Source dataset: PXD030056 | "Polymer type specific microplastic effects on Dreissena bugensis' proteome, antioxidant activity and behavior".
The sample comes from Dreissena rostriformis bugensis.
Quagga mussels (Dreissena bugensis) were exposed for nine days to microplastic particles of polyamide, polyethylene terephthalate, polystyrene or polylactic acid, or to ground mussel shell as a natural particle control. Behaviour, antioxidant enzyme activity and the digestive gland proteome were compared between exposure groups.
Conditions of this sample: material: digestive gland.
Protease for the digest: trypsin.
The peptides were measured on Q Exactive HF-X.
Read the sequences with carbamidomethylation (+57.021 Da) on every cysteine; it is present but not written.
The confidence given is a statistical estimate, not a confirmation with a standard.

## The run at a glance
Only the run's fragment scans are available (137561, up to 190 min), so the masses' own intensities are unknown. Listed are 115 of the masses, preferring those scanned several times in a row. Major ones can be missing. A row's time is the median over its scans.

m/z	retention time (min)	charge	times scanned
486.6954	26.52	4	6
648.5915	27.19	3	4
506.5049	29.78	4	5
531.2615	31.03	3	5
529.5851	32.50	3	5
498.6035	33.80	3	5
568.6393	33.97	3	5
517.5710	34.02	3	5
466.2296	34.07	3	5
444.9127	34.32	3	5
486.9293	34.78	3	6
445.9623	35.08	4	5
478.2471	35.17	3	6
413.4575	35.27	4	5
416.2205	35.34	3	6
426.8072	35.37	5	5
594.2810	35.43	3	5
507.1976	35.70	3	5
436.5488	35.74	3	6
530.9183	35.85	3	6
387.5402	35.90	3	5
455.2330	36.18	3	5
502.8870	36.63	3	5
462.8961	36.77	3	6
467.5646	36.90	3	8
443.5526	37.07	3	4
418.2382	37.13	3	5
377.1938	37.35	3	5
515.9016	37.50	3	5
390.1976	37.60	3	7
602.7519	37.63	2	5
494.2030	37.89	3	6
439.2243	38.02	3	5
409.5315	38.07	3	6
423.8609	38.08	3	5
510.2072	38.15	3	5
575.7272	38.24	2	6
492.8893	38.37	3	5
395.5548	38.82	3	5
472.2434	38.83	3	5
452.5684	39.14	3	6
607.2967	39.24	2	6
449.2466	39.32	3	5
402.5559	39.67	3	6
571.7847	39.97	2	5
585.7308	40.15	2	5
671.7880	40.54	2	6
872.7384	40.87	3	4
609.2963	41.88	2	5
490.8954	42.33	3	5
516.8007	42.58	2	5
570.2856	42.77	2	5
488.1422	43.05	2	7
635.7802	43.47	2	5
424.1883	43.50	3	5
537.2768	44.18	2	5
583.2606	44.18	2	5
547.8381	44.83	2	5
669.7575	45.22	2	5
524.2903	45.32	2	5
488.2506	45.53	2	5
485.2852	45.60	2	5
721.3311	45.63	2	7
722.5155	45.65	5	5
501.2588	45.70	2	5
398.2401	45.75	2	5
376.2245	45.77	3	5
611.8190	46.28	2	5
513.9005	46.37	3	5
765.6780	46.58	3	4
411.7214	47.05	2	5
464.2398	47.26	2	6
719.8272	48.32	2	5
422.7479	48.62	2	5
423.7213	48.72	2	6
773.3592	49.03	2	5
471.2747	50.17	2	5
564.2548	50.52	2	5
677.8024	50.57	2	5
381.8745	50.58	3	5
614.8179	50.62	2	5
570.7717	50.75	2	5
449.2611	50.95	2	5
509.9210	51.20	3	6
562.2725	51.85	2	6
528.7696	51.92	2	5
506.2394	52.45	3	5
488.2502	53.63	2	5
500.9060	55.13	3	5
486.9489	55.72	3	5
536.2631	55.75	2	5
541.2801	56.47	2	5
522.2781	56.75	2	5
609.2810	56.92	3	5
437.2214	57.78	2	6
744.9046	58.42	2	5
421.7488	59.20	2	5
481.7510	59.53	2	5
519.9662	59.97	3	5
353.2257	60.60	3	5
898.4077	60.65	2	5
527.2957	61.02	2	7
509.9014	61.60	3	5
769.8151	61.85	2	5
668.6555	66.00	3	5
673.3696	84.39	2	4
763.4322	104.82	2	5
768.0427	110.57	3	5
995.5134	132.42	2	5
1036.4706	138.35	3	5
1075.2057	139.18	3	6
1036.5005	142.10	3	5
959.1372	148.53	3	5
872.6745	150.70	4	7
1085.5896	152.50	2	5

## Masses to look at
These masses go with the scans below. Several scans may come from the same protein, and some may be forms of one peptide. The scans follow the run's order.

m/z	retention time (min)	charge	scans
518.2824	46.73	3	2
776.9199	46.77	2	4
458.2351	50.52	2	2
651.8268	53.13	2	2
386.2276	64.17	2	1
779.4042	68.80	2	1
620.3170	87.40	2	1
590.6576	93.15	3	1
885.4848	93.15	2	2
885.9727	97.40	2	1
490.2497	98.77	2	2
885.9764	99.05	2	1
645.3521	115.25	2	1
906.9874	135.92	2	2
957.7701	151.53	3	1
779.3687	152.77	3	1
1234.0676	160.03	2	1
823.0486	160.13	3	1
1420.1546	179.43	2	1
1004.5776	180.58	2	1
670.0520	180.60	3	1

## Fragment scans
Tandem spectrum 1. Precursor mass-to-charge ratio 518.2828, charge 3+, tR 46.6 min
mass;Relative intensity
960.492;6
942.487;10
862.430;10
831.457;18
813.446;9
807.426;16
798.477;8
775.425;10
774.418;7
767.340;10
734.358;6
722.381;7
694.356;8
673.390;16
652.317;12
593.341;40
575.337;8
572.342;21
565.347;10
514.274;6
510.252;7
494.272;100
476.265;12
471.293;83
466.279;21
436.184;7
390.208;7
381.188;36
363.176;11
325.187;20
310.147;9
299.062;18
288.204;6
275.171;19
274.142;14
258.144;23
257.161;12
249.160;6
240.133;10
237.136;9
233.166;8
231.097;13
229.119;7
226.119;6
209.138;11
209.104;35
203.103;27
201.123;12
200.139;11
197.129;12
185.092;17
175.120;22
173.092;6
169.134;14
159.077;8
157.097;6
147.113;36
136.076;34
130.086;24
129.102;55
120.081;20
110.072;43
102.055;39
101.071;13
Peptide: no reliable match

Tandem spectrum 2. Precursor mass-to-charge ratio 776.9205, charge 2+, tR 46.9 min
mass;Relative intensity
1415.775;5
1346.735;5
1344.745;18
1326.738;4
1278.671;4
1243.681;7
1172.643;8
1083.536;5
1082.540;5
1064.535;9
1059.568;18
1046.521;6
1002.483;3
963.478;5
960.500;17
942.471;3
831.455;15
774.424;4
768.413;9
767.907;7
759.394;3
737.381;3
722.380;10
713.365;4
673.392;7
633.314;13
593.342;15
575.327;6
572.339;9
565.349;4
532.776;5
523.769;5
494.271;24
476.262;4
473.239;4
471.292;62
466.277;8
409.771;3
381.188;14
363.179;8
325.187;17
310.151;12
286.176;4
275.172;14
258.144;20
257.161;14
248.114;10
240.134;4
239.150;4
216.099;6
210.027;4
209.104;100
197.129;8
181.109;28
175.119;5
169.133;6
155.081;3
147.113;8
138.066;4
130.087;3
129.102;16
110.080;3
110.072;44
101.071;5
Peptide: no reliable match

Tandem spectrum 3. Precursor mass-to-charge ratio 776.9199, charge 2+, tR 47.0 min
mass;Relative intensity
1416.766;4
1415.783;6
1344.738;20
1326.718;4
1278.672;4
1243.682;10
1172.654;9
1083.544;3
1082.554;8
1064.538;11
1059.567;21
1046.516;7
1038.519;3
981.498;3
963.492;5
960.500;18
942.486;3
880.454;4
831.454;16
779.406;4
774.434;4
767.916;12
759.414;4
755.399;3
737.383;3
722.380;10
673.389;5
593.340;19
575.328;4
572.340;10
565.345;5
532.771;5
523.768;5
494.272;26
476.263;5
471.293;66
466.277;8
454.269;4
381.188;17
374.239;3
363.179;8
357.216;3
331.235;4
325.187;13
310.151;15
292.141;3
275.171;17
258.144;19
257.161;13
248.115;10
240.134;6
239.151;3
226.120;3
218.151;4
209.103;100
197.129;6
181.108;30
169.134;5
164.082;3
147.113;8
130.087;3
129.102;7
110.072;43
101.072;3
Peptide: no reliable match

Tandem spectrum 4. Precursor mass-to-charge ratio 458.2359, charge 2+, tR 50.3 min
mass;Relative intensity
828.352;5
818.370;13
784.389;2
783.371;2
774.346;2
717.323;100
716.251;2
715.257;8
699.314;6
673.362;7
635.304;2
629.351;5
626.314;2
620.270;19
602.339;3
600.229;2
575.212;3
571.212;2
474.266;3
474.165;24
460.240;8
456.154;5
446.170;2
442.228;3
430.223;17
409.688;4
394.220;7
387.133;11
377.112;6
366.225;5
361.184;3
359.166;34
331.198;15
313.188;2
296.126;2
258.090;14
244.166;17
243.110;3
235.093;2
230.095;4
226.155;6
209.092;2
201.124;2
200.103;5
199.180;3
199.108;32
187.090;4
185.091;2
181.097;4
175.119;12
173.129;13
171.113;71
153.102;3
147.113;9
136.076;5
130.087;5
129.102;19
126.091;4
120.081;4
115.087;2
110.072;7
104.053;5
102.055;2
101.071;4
Peptide: [Carbamyl]-AQAQIADR - 40%
Protein: Malate dehydrogenase (DPMN_087807, A0A9D4KTC6, Dreissena polymorpha), if the peptide is right
Peak labels: 175.119: y1+; 361.184: y3+; 474.266: y4+; 673.362: y6+; 243.110: b2+; 784.389: y7-NH3+; 101.071: imm Q

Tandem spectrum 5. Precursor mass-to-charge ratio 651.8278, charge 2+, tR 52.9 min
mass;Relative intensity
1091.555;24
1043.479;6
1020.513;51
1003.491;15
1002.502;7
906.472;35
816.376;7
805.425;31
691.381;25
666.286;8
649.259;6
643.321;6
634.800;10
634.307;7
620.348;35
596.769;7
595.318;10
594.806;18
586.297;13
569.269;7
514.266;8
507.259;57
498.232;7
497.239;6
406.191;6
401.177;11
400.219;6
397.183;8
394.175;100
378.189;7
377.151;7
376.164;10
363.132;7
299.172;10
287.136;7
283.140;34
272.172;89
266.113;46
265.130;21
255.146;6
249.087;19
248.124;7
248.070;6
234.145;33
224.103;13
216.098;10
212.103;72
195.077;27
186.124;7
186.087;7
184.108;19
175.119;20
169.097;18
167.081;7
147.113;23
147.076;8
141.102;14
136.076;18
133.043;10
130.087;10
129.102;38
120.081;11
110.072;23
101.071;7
Peptide: NPANTNALICSK - 99%
Protein: Malate dehydrogenase (DPMN_087807, A0A9D4KTC6, Dreissena polymorpha)
Peak labels: 147.113: y1+; 234.145: y2+; 394.175: y3+; 507.259: y4+; 620.348: y5+; 691.381: y6+; 805.425: y7+; 906.472: y8+; 1020.513: y9+; 1091.555: y10+; 594.806: y11++; 212.103: b2+; 283.140: b3+; 397.183: b4+; 498.232: b5+; 129.102: y1-H2O+; 130.087: y1-NH3+; 376.164: y3-H2O+; 377.151: y3-NH3+; 1002.502: y9-H2O+; 1003.491: y9-NH3+; 586.297: y11-NH3++; 195.077: b2-NH3+; 265.130: b3-H2O+; 266.113: b3-NH3+; 666.286: b7-NH3+; 184.108: a2+; 255.146: a3+; 141.102: PA-CO internal; 169.097: PA internal; 186.087: AN internal; 216.098: NT internal; 248.070: CS internal; 287.136: ANT internal; 299.172: NAL internal; 400.219: TNAL internal; 401.177: ANTN internal; 569.269: PANTNA internal; 133.043: imm C(cam)

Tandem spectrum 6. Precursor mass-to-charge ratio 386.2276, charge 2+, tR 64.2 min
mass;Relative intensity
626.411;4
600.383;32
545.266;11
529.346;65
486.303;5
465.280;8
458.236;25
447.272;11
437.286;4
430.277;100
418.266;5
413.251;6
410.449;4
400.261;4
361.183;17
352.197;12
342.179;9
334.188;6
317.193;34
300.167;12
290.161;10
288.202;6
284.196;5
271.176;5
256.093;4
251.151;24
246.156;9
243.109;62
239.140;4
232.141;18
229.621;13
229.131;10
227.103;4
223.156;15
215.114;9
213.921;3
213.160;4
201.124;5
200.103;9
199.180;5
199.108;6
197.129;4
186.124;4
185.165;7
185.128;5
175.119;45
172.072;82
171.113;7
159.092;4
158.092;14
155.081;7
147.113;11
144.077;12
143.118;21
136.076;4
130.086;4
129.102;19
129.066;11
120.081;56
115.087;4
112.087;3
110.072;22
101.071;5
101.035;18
Peptide: [Carbamyl]-GAAVIAAR - 90%
Protein: Malate dehydrogenase (DPMN_087807, A0A9D4KTC6, Dreissena polymorpha)
Peak labels: 175.119: y1+; 246.156: y2+; 317.193: y3+; 430.277: y4+; 529.346: y5+; 600.383: y6+; 101.035: b1+; 172.072: b2+; 243.109: b3+; 342.179: b4+; 158.092: y1-NH3+; 229.131: y2-NH3+; 300.167: y3-NH3+; 413.251: y4-NH3+; 144.077: a2+; 215.114: a3+; 143.118: AV-CO internal; 171.113: AV internal; 185.128: IA internal; 185.165: VI-CO internal; 213.160: VI internal; 284.196: AVI internal; 112.087: imm R-NH3

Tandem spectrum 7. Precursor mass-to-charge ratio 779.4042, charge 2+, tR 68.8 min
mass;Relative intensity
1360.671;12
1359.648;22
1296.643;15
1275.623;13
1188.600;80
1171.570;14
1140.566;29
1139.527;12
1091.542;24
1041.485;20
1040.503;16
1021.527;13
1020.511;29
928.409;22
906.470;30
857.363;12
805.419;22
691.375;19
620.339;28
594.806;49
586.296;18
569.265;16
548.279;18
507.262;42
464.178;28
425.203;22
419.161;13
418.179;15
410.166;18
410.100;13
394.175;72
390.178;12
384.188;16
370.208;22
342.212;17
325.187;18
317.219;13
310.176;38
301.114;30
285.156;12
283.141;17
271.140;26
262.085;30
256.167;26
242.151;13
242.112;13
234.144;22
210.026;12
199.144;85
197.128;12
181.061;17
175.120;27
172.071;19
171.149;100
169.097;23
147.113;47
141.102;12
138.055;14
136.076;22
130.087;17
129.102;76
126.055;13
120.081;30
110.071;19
Against scan 5, this peptide measures about 255.15 Da heavier. The peaks in common include that scan's y4+, y5+, y6+, y7+, y8+, y9+, y10+ and y11++.
Peptide: VVGNPANTNALICSK - 99%
Protein: Malate dehydrogenase (DPMN_087807, A0A9D4KTC6, Dreissena polymorpha)
Peak labels: 147.113: y1+; 234.144: y2+; 394.175: y3+; 507.262: y4+; 620.339: y5+; 691.375: y6+; 805.419: y7+; 906.470: y8+; 1020.511: y9+; 1091.542: y10+; 1188.600: y11+; 594.806: y11++; 1359.648: y13+; 199.144: b2+; 256.167: b3+; 370.208: b4+; 129.102: y1-H2O+; 130.087: y1-NH3+; 1171.570: y11-NH3+; 586.296: y11-NH3++; 171.149: a2+; 342.212: a4+; 141.102: PA-CO internal; 169.097: PA internal; 172.071: GN internal; 271.140: VGN internal; 283.141: NPA internal; 384.188: PANT internal; 569.265: PANTNA internal

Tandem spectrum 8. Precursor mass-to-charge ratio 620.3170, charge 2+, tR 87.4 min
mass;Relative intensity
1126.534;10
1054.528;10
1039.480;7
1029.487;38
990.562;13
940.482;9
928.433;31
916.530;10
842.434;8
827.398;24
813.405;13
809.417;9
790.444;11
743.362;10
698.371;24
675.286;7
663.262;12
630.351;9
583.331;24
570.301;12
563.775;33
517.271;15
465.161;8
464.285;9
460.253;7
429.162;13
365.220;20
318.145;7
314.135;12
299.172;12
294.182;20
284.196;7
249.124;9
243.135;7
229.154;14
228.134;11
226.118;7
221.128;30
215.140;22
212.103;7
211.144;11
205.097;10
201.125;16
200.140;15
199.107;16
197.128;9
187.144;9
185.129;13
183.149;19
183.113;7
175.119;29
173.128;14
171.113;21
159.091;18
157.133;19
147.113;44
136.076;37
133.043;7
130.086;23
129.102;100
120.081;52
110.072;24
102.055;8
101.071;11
Peptide: IPTDDYAVAFK - 99%
Protein: Malate dehydrogenase (DPMN_087807, A0A9D4KTC6, Dreissena polymorpha)
Peak labels: 147.113: y1+; 294.182: y2+; 365.220: y3+; 464.285: y4+; 813.405: y7+; 928.433: y8+; 1029.487: y9+; 1126.534: y10+; 563.775: y10++; 211.144: b2+; 129.102: y1-H2O+; 130.086: y1-NH3+; 183.149: a2+; 284.196: a3+; 314.135: PTD internal; 429.162: PTDD internal; 465.161: DDYA internal; 663.262: PTDDYA internal; 120.081: imm F; 136.076: imm Y

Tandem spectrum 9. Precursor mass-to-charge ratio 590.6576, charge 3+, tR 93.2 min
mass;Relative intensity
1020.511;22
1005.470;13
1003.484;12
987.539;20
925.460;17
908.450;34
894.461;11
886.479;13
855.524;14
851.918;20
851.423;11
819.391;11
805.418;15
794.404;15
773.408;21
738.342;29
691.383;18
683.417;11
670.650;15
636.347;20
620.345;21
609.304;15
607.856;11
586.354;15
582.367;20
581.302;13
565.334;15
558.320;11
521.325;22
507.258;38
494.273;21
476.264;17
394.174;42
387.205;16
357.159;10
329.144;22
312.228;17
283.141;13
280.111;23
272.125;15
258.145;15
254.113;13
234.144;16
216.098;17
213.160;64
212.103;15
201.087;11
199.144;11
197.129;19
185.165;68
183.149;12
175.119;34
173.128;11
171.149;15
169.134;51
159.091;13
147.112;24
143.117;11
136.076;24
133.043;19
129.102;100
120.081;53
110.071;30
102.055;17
Relative to scan 7, this peptide measures about 212.16 Da heavier. Shared peaks include that scan's y1+, y2+, y3+, y4+, y5+, y6+, y7+ and y9+. Moved by the same mass: that scan's b4+ to 582.367 (b6+ here).
Peptide: VIVVGNPANTNALICSK - 99%
Protein: Malate dehydrogenase (DPMN_087807, A0A9D4KTC6, Dreissena polymorpha)
Peak labels: 147.112: y1+; 234.144: y2+; 394.174: y3+; 507.258: y4+; 620.345: y5+; 691.383: y6+; 805.418: y7+; 1020.511: y9+; 213.160: b2+; 312.228: b3+; 582.367: b6+; 129.102: y1-H2O+; 1003.484: y9-NH3+; 565.334: b6-NH3+; 185.165: a2+; 283.141: NPA internal; 387.205: LIC internal; 133.043: imm C(cam)

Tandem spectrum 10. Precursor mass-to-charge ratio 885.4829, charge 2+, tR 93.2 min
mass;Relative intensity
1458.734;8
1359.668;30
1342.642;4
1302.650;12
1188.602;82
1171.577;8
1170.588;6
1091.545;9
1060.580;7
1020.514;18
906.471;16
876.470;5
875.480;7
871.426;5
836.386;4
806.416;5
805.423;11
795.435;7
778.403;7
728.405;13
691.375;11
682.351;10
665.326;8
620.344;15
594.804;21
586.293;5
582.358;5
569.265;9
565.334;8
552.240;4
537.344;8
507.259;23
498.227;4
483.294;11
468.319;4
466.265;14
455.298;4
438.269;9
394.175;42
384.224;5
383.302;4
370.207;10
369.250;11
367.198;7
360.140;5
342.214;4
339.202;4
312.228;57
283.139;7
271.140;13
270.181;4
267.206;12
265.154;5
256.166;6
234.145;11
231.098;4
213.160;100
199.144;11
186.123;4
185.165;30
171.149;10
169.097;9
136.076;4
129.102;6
Same neutral mass as scan 9, at another charge and at about the same time. Recurring here: that scan's b6+, y2+, y3+, y4+, y5+, y6+, y7+ and y9+.
Peptide: VIVVGNPANTNALICSK - 99%
Protein: Malate dehydrogenase (DPMN_087807, A0A9D4KTC6, Dreissena polymorpha)
Peak labels: 234.145: y2+; 394.175: y3+; 507.259: y4+; 620.344: y5+; 691.375: y6+; 805.423: y7+; 906.471: y8+; 1020.514: y9+; 1091.545: y10+; 1188.602: y11+; 594.804: y11++; 1302.650: y12+; 1359.668: y13+; 1458.734: y14+; 213.160: b2+; 312.228: b3+; 468.319: b5+; 582.358: b6+; 129.102: y1-H2O+; 1170.588: y11-H2O+; 1171.577: y11-NH3+; 586.293: y11-NH3++; 1342.642: y13-NH3+; 565.334: b6-NH3+; 185.165: a2+; 876.470: prec-H2O++; 169.097: PA internal; 171.149: VV-CO internal; 199.144: VV internal; 256.166: VVG internal; 271.140: VGN internal; 283.139: NPA internal; 369.250: IVVG internal; 370.207: VVGN internal; 498.227: PANTN internal; 569.265: PANTNA internal

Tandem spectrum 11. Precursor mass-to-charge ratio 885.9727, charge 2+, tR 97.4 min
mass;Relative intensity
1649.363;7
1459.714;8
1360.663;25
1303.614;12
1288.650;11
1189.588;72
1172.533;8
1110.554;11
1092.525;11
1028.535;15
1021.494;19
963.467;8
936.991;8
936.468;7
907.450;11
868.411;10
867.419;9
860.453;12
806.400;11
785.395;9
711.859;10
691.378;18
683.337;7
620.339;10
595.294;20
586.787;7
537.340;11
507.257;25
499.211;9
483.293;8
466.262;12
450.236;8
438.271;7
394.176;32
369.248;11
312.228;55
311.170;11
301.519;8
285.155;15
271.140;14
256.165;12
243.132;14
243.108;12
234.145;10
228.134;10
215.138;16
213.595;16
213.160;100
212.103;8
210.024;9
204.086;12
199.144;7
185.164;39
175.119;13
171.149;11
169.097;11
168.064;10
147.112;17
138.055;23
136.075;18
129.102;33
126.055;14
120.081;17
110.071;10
Compared with scan 10, the neutral mass is about 0.98 Da heavier. Recurring here: scan 10's b2+, b3+, y2+, y3+, y4+, y5+ and y6+. Moved by the same mass: that scan's y7+ to 806.400, y8+ to 907.450, y9+ to 1021.494, y10+ to 1092.525, y11+ to 1189.588.
Peptide: VIVVGNPANTN[Deamidated]ALICSK - 99%
Protein: Malate dehydrogenase (DPMN_087807, A0A9D4KTC6, Dreissena polymorpha)
Peak labels: 147.112: y1+; 234.145: y2+; 394.176: y3+; 507.257: y4+; 620.339: y5+; 691.378: y6+; 806.400: y7+; 907.450: y8+; 1021.494: y9+; 1092.525: y10+; 1189.588: y11+; 595.294: y11++; 1303.614: y12+; 1360.663: y13+; 1459.714: y14+; 213.160: b2+; 312.228: b3+; 129.102: y1-H2O+; 586.787: y11-NH3++; 185.164: a2+; 169.097: PA internal; 171.149: VV-CO internal; 199.144: VV internal; 212.103: NP internal; 256.165: VVG internal; 271.140: VGN internal; 369.248: IVVG internal; 499.211: PANTN[Deamidated] internal

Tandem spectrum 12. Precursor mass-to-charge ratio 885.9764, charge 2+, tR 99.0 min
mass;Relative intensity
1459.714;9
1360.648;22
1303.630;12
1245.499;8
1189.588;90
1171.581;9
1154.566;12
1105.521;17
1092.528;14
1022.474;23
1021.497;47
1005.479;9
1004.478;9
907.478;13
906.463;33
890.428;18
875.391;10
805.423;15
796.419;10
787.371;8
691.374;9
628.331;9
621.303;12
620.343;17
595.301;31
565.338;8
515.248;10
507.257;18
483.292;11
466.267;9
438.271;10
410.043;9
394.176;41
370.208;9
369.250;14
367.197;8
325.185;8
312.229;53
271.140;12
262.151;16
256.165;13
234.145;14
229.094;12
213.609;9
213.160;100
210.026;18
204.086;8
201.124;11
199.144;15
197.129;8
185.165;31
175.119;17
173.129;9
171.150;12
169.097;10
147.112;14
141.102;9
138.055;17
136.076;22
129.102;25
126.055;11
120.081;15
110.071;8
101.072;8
Same precursor as scan 11, but 2 min later. A modification may sit on another residue here, which would move the fragments between the two sites. Recurring here: that scan's y6+, y9+, y10+, y11+, y11++, y12+, y13+ and y14+.
Peptide: VIVVGNPAN[Deamidated]TNALICSK - 95%
Protein: Malate dehydrogenase (DPMN_087807, A0A9D4KTC6, Dreissena polymorpha)
Peak labels: 147.112: y1+; 234.145: y2+; 394.176: y3+; 507.257: y4+; 620.343: y5+; 691.374: y6+; 805.423: y7+; 906.463: y8+; 1021.497: y9+; 1092.528: y10+; 1189.588: y11+; 595.301: y11++; 1303.630: y12+; 1360.648: y13+; 1459.714: y14+; 213.160: b2+; 312.229: b3+; 129.102: y1-H2O+; 1004.478: y9-NH3+; 1171.581: y11-H2O+; 565.338: b6-NH3+; 185.165: a2+; 141.102: PA-CO internal; 169.097: PA internal; 171.150: VV-CO internal; 199.144: VV internal; 256.165: VVG internal; 271.140: VGN internal; 369.250: IVVG internal; 370.208: VVGN internal; 1005.479: y9-NH3+ isotope

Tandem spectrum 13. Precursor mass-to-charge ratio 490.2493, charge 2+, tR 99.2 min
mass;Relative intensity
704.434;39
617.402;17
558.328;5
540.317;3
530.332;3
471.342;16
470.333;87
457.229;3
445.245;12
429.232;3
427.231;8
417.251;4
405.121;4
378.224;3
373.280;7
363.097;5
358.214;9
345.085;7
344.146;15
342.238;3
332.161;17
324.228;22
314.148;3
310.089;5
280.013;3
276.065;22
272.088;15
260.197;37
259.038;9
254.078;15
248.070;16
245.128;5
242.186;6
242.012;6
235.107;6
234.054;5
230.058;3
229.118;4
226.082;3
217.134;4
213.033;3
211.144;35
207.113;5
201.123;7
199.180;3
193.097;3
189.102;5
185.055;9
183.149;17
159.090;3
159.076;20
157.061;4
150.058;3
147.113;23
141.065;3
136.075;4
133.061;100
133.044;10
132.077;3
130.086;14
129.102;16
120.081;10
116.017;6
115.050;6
Peptide: DCSFPLLK - 99%
Protein: Malate dehydrogenase (DPMN_087807, A0A9D4KTC6, Dreissena polymorpha)
Peak labels: 147.113: y1+; 260.197: y2+; 373.280: y3+; 470.333: y4+; 617.402: y5+; 704.434: y6+; 276.065: b2+; 363.097: b3+; 129.102: y1-H2O+; 130.086: y1-NH3+; 242.186: y2-H2O+; 345.085: b3-H2O+; 248.070: a2+; 314.148: SFP-H2O internal; 324.228: PLL internal; 332.161: SFP internal; 358.214: FPL internal; 445.245: SFPL internal; 120.081: imm F; 133.044: imm C(cam)

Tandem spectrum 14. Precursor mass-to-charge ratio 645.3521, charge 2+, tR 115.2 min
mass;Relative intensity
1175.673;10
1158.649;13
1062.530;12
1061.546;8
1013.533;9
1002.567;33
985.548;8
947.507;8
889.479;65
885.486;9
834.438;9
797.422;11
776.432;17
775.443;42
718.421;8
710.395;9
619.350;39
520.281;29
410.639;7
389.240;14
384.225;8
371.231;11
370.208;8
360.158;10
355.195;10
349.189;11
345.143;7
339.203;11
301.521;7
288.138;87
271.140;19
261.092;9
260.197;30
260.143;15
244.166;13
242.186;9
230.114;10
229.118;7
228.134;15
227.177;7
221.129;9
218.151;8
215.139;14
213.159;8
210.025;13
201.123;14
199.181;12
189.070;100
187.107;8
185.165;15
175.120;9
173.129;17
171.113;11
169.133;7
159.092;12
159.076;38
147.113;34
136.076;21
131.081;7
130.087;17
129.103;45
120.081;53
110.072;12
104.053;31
Peptide: MGVLNGVVMELK - 99%
Protein: Malate dehydrogenase (DPMN_087807, A0A9D4KTC6, Dreissena polymorpha)
Peak labels: 147.113: y1+; 260.197: y2+; 389.240: y3+; 520.281: y4+; 619.350: y5+; 718.421: y6+; 775.443: y7+; 889.479: y8+; 1002.567: y9+; 1158.649: y11+; 189.070: b2+; 288.138: b3+; 129.103: y1-H2O+; 130.087: y1-NH3+; 242.186: y2-H2O+; 371.231: y3-H2O+; 985.548: y9-NH3+; 260.143: a3+; 185.165: VL-CO internal; 213.159: VL internal; 228.134: LN internal; 261.092: ME internal; 271.140: NGV internal; 360.158: VME internal; 370.208: NGVV internal; 384.225: GVLN internal; 104.053: imm M

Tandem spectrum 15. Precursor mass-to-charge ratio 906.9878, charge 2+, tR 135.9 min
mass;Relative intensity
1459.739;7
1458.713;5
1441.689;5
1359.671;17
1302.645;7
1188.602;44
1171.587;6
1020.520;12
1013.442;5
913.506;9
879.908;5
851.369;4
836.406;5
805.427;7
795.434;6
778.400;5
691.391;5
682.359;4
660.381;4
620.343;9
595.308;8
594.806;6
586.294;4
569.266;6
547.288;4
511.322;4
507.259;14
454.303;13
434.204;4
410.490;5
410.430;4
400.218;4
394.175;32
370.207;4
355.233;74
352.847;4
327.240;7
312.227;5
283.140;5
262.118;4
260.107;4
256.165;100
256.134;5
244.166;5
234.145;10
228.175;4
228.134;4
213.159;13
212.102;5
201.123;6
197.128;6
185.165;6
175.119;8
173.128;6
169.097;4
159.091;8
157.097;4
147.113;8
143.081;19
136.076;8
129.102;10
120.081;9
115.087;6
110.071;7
Compared with scan 10, the neutral mass is about 43.01 Da heavier. Shared peaks include that scan's y4+, y5+, y7+, y9+, y11+, y11++, y12+ and y13+. Moved by the same mass: that scan's b2+ to 256.165, b3+ to 355.233, b5+ to 511.322.
Peptide: [Carbamyl]-VIVVGNPANTNALICSK - 90%
Protein: Malate dehydrogenase (DPMN_087807, A0A9D4KTC6, Dreissena polymorpha)
Peak labels: 147.113: y1+; 234.145: y2+; 394.175: y3+; 507.259: y4+; 620.343: y5+; 805.427: y7+; 1020.520: y9+; 1188.602: y11+; 594.806: y11++; 1302.645: y12+; 1359.671: y13+; 143.081: b1+; 256.165: b2+; 355.233: b3+; 454.303: b4+; 511.322: b5+; 129.102: y1-H2O+; 1171.587: y11-NH3+; 586.294: y11-NH3++; 115.087: a1+; 327.240: a3+; 157.097: VG internal; 169.097: PA internal; 185.165: IV-CO internal; 212.102: NP internal; 213.159: IV internal; 283.140: NPA internal; 312.227: IVV internal; 370.207: VVGN internal; 400.218: TNAL internal; 569.266: PANTNA internal; 595.308: y11++ isotope

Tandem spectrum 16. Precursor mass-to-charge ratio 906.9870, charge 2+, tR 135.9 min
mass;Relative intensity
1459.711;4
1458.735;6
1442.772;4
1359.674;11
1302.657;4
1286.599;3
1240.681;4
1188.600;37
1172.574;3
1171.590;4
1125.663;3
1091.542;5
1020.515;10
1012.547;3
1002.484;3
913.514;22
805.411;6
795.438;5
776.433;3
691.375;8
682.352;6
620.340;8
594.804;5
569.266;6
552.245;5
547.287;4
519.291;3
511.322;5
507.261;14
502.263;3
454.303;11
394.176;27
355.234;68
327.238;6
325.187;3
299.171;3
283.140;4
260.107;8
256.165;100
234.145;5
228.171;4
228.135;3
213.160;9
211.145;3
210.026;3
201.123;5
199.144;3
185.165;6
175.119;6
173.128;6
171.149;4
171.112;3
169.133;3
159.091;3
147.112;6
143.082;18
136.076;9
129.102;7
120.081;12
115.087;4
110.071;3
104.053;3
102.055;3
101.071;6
The same precursor as scan 15 and at about the same time. Recurring here: that scan's y3+, y4+, y5+, y9+, y11+, y11++, y12+ and y13+.
Peptide: [Carbamyl]-VIVVGNPANTNALICSK - 90%
Protein: Malate dehydrogenase (DPMN_087807, A0A9D4KTC6, Dreissena polymorpha)
Peak labels: 147.112: y1+; 234.145: y2+; 394.176: y3+; 507.261: y4+; 620.340: y5+; 691.375: y6+; 1020.515: y9+; 1091.542: y10+; 1188.600: y11+; 594.804: y11++; 1302.657: y12+; 1359.674: y13+; 1458.735: y14+; 143.082: b1+; 256.165: b2+; 355.234: b3+; 454.303: b4+; 511.322: b5+; 129.102: y1-H2O+; 1171.590: y11-NH3+; 776.433: b8-NH3+; 115.087: a1+; 228.171: a2+; 327.238: a3+; 171.149: VV-CO internal; 185.165: IV-CO internal; 199.144: VV internal; 213.160: IV internal; 283.140: NPA internal; 299.171: NAL internal; 569.266: PANTNA internal

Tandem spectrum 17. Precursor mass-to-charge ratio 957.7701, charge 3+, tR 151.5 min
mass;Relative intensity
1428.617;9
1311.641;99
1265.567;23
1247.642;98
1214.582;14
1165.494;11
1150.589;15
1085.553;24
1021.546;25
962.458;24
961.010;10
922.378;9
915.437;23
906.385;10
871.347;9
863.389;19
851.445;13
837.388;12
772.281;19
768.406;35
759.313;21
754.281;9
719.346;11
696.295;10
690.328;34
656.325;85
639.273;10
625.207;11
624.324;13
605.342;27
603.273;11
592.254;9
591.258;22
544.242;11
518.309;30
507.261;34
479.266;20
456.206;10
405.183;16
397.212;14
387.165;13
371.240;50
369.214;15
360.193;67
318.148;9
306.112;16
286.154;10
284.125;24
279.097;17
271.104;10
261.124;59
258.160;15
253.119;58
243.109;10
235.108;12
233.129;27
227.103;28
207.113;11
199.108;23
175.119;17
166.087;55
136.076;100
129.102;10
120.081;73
Peptide: WVSM[Oxidation]AVFSDGSYDVPEGLM[Oxidation]YSFPVR - 99%
Protein: Malate dehydrogenase (DPMN_087807, A0A9D4KTC6, Dreissena polymorpha)
Peak labels: 175.119: y1+; 371.240: y3+; 518.309: y4+; 605.342: y5+; 768.406: y6+; 915.437: y7+; 1085.553: y9+; 1214.582: y10+; 1311.641: y11+; 656.325: y11++; 286.154: b2+; 591.258: b5+; 690.328: b6+; 837.388: b7+; 851.445: y7-CH4SO+; 1021.546: y9-CH4SO+; 1150.589: y10-CH4SO+; 1247.642: y11-CH4SO+; 624.324: y11-CH4SO++; 1165.494: b11-H2O+; 258.160: a2+; 199.108: PE-CO internal; 207.113: FS-CO internal; 227.103: PE internal; 235.108: FS internal; 279.097: YD internal; 284.125: PEG internal; 306.112: SM[Oxidation]A internal; 318.148: M[Oxidation]AV internal; 397.212: PEGL internal; 405.183: VSM[Oxidation]A internal; 544.242: PEGLM[Oxidation] internal; 120.081: imm F; 136.076: imm Y

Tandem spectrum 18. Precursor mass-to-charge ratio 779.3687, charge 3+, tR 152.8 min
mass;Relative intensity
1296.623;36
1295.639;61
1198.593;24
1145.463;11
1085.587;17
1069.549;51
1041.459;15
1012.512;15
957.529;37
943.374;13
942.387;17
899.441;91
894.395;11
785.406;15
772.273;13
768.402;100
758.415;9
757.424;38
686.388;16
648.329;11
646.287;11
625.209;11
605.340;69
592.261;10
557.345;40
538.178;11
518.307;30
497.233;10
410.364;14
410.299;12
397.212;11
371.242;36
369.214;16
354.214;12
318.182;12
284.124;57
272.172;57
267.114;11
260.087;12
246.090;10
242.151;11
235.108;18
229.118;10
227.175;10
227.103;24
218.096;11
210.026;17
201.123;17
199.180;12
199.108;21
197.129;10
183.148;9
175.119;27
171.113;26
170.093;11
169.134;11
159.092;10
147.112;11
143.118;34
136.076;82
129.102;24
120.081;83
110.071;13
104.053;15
Compared with scan 17, this peptide measures about 535.20 Da lighter. Recurring here: scan 17's y1+, y3+, y4+, y5+ and y6+.
Peptide: AVFSDGSYDVPEGLMYSFPVR - 99%
Protein: Malate dehydrogenase (DPMN_087807, A0A9D4KTC6, Dreissena polymorpha)
Peak labels: 175.119: y1+; 371.242: y3+; 518.307: y4+; 605.340: y5+; 768.402: y6+; 899.441: y7+; 1012.512: y8+; 1069.549: y9+; 1198.593: y10+; 1295.639: y11+; 648.329: y11++; 171.113: b2+; 318.182: b3+; 942.387: b9+; 1041.459: b10+; 354.214: y3-NH3+; 646.287: b7-H2O+; 143.118: a2+; 169.134: VP-CO internal; 197.129: VP internal; 199.108: PE-CO internal; 227.103: PE internal; 235.108: FS internal; 260.087: SDG internal; 284.124: PEG internal; 104.053: imm M; 120.081: imm F; 136.076: imm Y

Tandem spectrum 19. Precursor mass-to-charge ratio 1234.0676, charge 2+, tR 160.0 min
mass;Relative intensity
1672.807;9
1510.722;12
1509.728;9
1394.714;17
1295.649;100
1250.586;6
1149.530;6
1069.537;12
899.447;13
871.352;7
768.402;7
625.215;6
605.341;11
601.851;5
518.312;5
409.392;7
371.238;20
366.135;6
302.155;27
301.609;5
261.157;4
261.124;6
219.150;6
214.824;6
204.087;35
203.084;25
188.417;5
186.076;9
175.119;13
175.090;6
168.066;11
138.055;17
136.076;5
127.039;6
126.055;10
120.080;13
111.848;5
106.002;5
Compared with scan 18, the neutral mass is about 131.04 Da heavier. The peaks in common include that scan's y1+, y3+, y4+, y5+, y6+, y7+, y9+ and y11+. Moved by the same mass: scan 18's b2+ to 302.155 (b3+ here).
Peptide: MAVFSDGSYDVPEGLMYSFPVR - 99%
Protein: Malate dehydrogenase (DPMN_087807, A0A9D4KTC6, Dreissena polymorpha)
Peak labels: 175.119: y1+; 371.238: y3+; 518.312: y4+; 605.341: y5+; 768.402: y6+; 899.447: y7+; 1069.537: y9+; 1295.649: y11+; 1394.714: y12+; 1509.728: y13+; 1672.807: y14+; 203.084: b2+; 302.155: b3+; 175.090: a2+; 120.080: imm F; 136.076: imm Y; 1510.722: y13+ isotope

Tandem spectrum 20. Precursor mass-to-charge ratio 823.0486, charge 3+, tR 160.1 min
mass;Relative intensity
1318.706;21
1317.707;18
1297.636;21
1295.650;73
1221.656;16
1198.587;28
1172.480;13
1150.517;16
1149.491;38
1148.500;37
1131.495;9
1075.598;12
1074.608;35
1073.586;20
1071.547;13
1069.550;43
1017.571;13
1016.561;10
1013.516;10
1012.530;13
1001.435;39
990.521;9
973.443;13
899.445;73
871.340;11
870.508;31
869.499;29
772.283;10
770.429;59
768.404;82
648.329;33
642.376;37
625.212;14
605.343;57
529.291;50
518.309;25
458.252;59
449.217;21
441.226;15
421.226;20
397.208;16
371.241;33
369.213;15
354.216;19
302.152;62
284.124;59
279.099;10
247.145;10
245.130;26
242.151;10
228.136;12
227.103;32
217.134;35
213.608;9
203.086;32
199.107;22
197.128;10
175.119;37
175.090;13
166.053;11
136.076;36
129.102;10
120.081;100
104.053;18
Same neutral mass as scan 19, at another charge and at about the same time. The peaks in common include scan 19's y1+, y3+, y4+, y5+, y6+, y7+, y9+ and y11+.
Peptide: MAVFSDGSYDVPEGLMYSFPVR - 99%
Protein: Malate dehydrogenase (DPMN_087807, A0A9D4KTC6, Dreissena polymorpha)
Peak labels: 175.119: y1+; 371.241: y3+; 518.309: y4+; 605.343: y5+; 768.404: y6+; 899.445: y7+; 1012.530: y8+; 1069.550: y9+; 1198.587: y10+; 1295.650: y11+; 648.329: y11++; 203.086: b2+; 302.152: b3+; 449.217: b4+; 1172.480: b11+; 354.216: y3-NH3+; 441.226: y7-H2O++; 175.090: a2+; 421.226: a4+; 197.128: VP internal; 199.107: PE-CO internal; 227.103: PE internal; 245.130: LM internal; 247.145: VF internal; 279.099: YD internal; 284.124: PEG internal; 397.208: PEGL internal; 104.053: imm M; 120.081: imm F; 136.076: imm Y

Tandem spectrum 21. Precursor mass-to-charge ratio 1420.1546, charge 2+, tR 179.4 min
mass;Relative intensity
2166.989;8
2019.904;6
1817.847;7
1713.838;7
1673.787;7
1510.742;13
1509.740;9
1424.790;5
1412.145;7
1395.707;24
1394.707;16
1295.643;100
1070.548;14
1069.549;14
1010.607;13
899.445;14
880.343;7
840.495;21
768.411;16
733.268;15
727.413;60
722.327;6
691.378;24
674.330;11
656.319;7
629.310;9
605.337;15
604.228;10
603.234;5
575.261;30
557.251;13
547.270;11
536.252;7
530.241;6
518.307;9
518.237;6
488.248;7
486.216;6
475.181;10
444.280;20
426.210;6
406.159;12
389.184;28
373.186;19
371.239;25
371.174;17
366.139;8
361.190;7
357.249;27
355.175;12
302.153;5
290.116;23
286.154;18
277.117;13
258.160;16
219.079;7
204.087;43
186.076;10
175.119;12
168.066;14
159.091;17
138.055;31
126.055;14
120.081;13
Against scan 17, the neutral mass is about 31.99 Da lighter. The peaks in common include scan 17's b2+, y1+, y3+, y4+, y5+ and y6+.
Peptide: WVSMAVFSDGSYDVPEGLMYSFPVR - 99%
Protein: Malate dehydrogenase (DPMN_087807, A0A9D4KTC6, Dreissena polymorpha)
Peak labels: 175.119: y1+; 371.239: y3+; 518.307: y4+; 605.337: y5+; 768.411: y6+; 899.445: y7+; 1069.549: y9+; 1295.643: y11+; 1394.707: y12+; 1509.740: y13+; 286.154: b2+; 373.186: b3+; 575.261: b5+; 674.330: b6+; 355.175: b3-H2O+; 486.216: b4-H2O+; 557.251: b5-H2O+; 656.319: b6-H2O+; 258.160: a2+; 547.270: a5+; 290.116: SMA internal; 302.153: MAV internal; 389.184: VSMA internal; 120.081: imm F; 159.091: imm W; 1070.548: y9+ isotope; 1395.707: y12+ isotope; 1510.742: y13+ isotope
Probable co-eluting peptide: QSEFEEFMVCENEGIGILPWSPLK (2+, m/z 1420.17): 357.249: y3+; 444.280: y4+; 727.413: y6+; 840.495: y7+; 1010.607: y9+

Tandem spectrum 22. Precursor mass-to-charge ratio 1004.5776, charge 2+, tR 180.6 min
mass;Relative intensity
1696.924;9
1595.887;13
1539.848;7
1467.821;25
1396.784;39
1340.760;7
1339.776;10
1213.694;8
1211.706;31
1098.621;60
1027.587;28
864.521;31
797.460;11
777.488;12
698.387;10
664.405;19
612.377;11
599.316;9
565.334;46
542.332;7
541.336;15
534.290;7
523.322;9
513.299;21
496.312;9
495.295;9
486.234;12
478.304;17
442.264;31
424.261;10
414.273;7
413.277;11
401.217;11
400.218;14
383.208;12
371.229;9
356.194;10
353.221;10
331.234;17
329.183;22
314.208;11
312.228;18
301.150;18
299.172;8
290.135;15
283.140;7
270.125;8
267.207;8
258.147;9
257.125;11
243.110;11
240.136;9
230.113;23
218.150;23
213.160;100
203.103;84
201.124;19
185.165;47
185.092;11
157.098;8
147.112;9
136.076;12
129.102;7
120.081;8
Peptide: VLVTGAAGQIAYSLVSFIAK - 99%
Protein: Malate dehydrogenase (DPMN_087807, A0A9D4KTC6, Dreissena polymorpha)
Peak labels: 147.112: y1+; 218.150: y2+; 331.234: y3+; 478.304: y4+; 565.334: y5+; 664.405: y6+; 777.488: y7+; 864.521: y8+; 1027.587: y9+; 1098.621: y10+; 1211.706: y11+; 1339.776: y12+; 1396.784: y13+; 1467.821: y14+; 1595.887: y16+; 1696.924: y17+; 213.160: b2+; 312.228: b3+; 413.277: b4+; 541.336: b6+; 612.377: b7+; 797.460: b9+; 129.102: y1-H2O+; 201.124: y2-NH3+; 314.208: y3-NH3+; 523.322: b6-H2O+; 185.165: a2+; 230.113: TGA internal; 240.136: VTG-H2O internal; 257.125: AGQ internal; 258.147: VTG internal; 299.172: GQI internal; 301.150: TGAA internal; 329.183: VTGA internal; 371.229: LVTG internal; 120.081: imm F; 136.076: imm Y

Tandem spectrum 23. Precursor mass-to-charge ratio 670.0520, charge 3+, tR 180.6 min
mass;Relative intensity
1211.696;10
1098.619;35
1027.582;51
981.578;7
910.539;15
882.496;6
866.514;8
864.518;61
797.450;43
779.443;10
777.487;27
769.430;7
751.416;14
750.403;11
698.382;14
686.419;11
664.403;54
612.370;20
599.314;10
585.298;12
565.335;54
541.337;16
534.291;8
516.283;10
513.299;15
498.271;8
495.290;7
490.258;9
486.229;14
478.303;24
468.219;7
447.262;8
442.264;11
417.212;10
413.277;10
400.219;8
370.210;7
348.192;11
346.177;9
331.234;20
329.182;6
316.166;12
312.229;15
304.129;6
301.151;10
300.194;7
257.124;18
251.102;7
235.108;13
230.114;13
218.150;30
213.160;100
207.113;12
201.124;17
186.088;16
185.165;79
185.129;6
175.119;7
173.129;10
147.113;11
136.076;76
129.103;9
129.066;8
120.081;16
Same neutral mass as scan 22, at another charge and at about the same time. Shared peaks include scan 22's y4+, y5+, y6+, y7+, y8+, y9+, y10+ and y11+.
Peptide: VLVTGAAGQIAYSLVSFIAK - 99%
Protein: Malate dehydrogenase (DPMN_087807, A0A9D4KTC6, Dreissena polymorpha)
Peak labels: 147.113: y1+; 218.150: y2+; 331.234: y3+; 478.303: y4+; 565.335: y5+; 664.403: y6+; 777.487: y7+; 864.518: y8+; 1027.582: y9+; 1098.619: y10+; 1211.696: y11+; 213.160: b2+; 312.229: b3+; 413.277: b4+; 541.337: b6+; 612.370: b7+; 797.450: b9+; 910.539: b10+; 981.578: b11+; 129.103: y1-H2O+; 201.124: y2-NH3+; 779.443: b9-H2O+; 185.165: a2+; 129.066: GA internal; 185.129: IA internal; 186.088: GQ internal; 207.113: AY-CO internal; 230.114: TGA internal; 235.108: AY internal; 251.102: YS internal; 257.124: AGQ internal; 300.194: SLV internal; 301.151: TGAA internal; 329.182: VTGA internal; 348.192: IAY internal; 370.210: AGQI internal; 447.262: LVSF internal; 120.081: imm F; 136.076: imm Y

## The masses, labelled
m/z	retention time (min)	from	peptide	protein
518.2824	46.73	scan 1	unlabelled	-
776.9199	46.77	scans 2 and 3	unlabelled	-
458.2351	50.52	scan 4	[Carbamyl]-AQAQIADR (only a guess)	Malate dehydrogenase (A0A9D4KTC6), if the peptide is right
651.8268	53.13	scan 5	NPANTNALICSK	Malate dehydrogenase (A0A9D4KTC6)
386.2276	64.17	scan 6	[Carbamyl]-GAAVIAAR	Malate dehydrogenase (A0A9D4KTC6)
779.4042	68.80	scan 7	VVGNPANTNALICSK	Malate dehydrogenase (A0A9D4KTC6)
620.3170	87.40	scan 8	IPTDDYAVAFK	Malate dehydrogenase (A0A9D4KTC6)
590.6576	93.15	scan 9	VIVVGNPANTNALICSK	Malate dehydrogenase (A0A9D4KTC6)
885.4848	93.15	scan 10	VIVVGNPANTNALICSK	Malate dehydrogenase (A0A9D4KTC6)
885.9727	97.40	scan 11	VIVVGNPANTN[Deamidated]ALICSK	Malate dehydrogenase (A0A9D4KTC6)
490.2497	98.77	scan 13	DCSFPLLK	Malate dehydrogenase (A0A9D4KTC6)
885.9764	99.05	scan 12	VIVVGNPAN[Deamidated]TNALICSK	Malate dehydrogenase (A0A9D4KTC6)
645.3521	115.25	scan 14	MGVLNGVVMELK	Malate dehydrogenase (A0A9D4KTC6)
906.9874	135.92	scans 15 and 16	[Carbamyl]-VIVVGNPANTNALICSK	Malate dehydrogenase (A0A9D4KTC6)
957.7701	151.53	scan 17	WVSM[Oxidation]AVFSDGSYDVPEGLM[Oxidation]YSFPVR	Malate dehydrogenase (A0A9D4KTC6)
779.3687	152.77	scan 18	AVFSDGSYDVPEGLMYSFPVR	Malate dehydrogenase (A0A9D4KTC6)
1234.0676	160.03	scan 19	MAVFSDGSYDVPEGLMYSFPVR	Malate dehydrogenase (A0A9D4KTC6)
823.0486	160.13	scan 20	MAVFSDGSYDVPEGLMYSFPVR	Malate dehydrogenase (A0A9D4KTC6)
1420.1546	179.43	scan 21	WVSMAVFSDGSYDVPEGLMYSFPVR	Malate dehydrogenase (A0A9D4KTC6)
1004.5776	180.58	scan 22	VLVTGAAGQIAYSLVSFIAK	Malate dehydrogenase (A0A9D4KTC6)
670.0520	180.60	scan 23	VLVTGAAGQIAYSLVSFIAK	Malate dehydrogenase (A0A9D4KTC6)

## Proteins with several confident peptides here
- Scans 5, 6, 7, 8, 9, 10, 11, 12, 13, 14, 15, 16, 17, 18, 19, 20, 21, 22 and 23: 11 peptides of Malate dehydrogenase (DPMN_087807, A0A9D4KTC6, Dreissena polymorpha). These scans cover residues 7-26, 47-66, 69-79, 126-142, 231-238 and 266-290 of its 333 residues. Scan 4 may belong here too.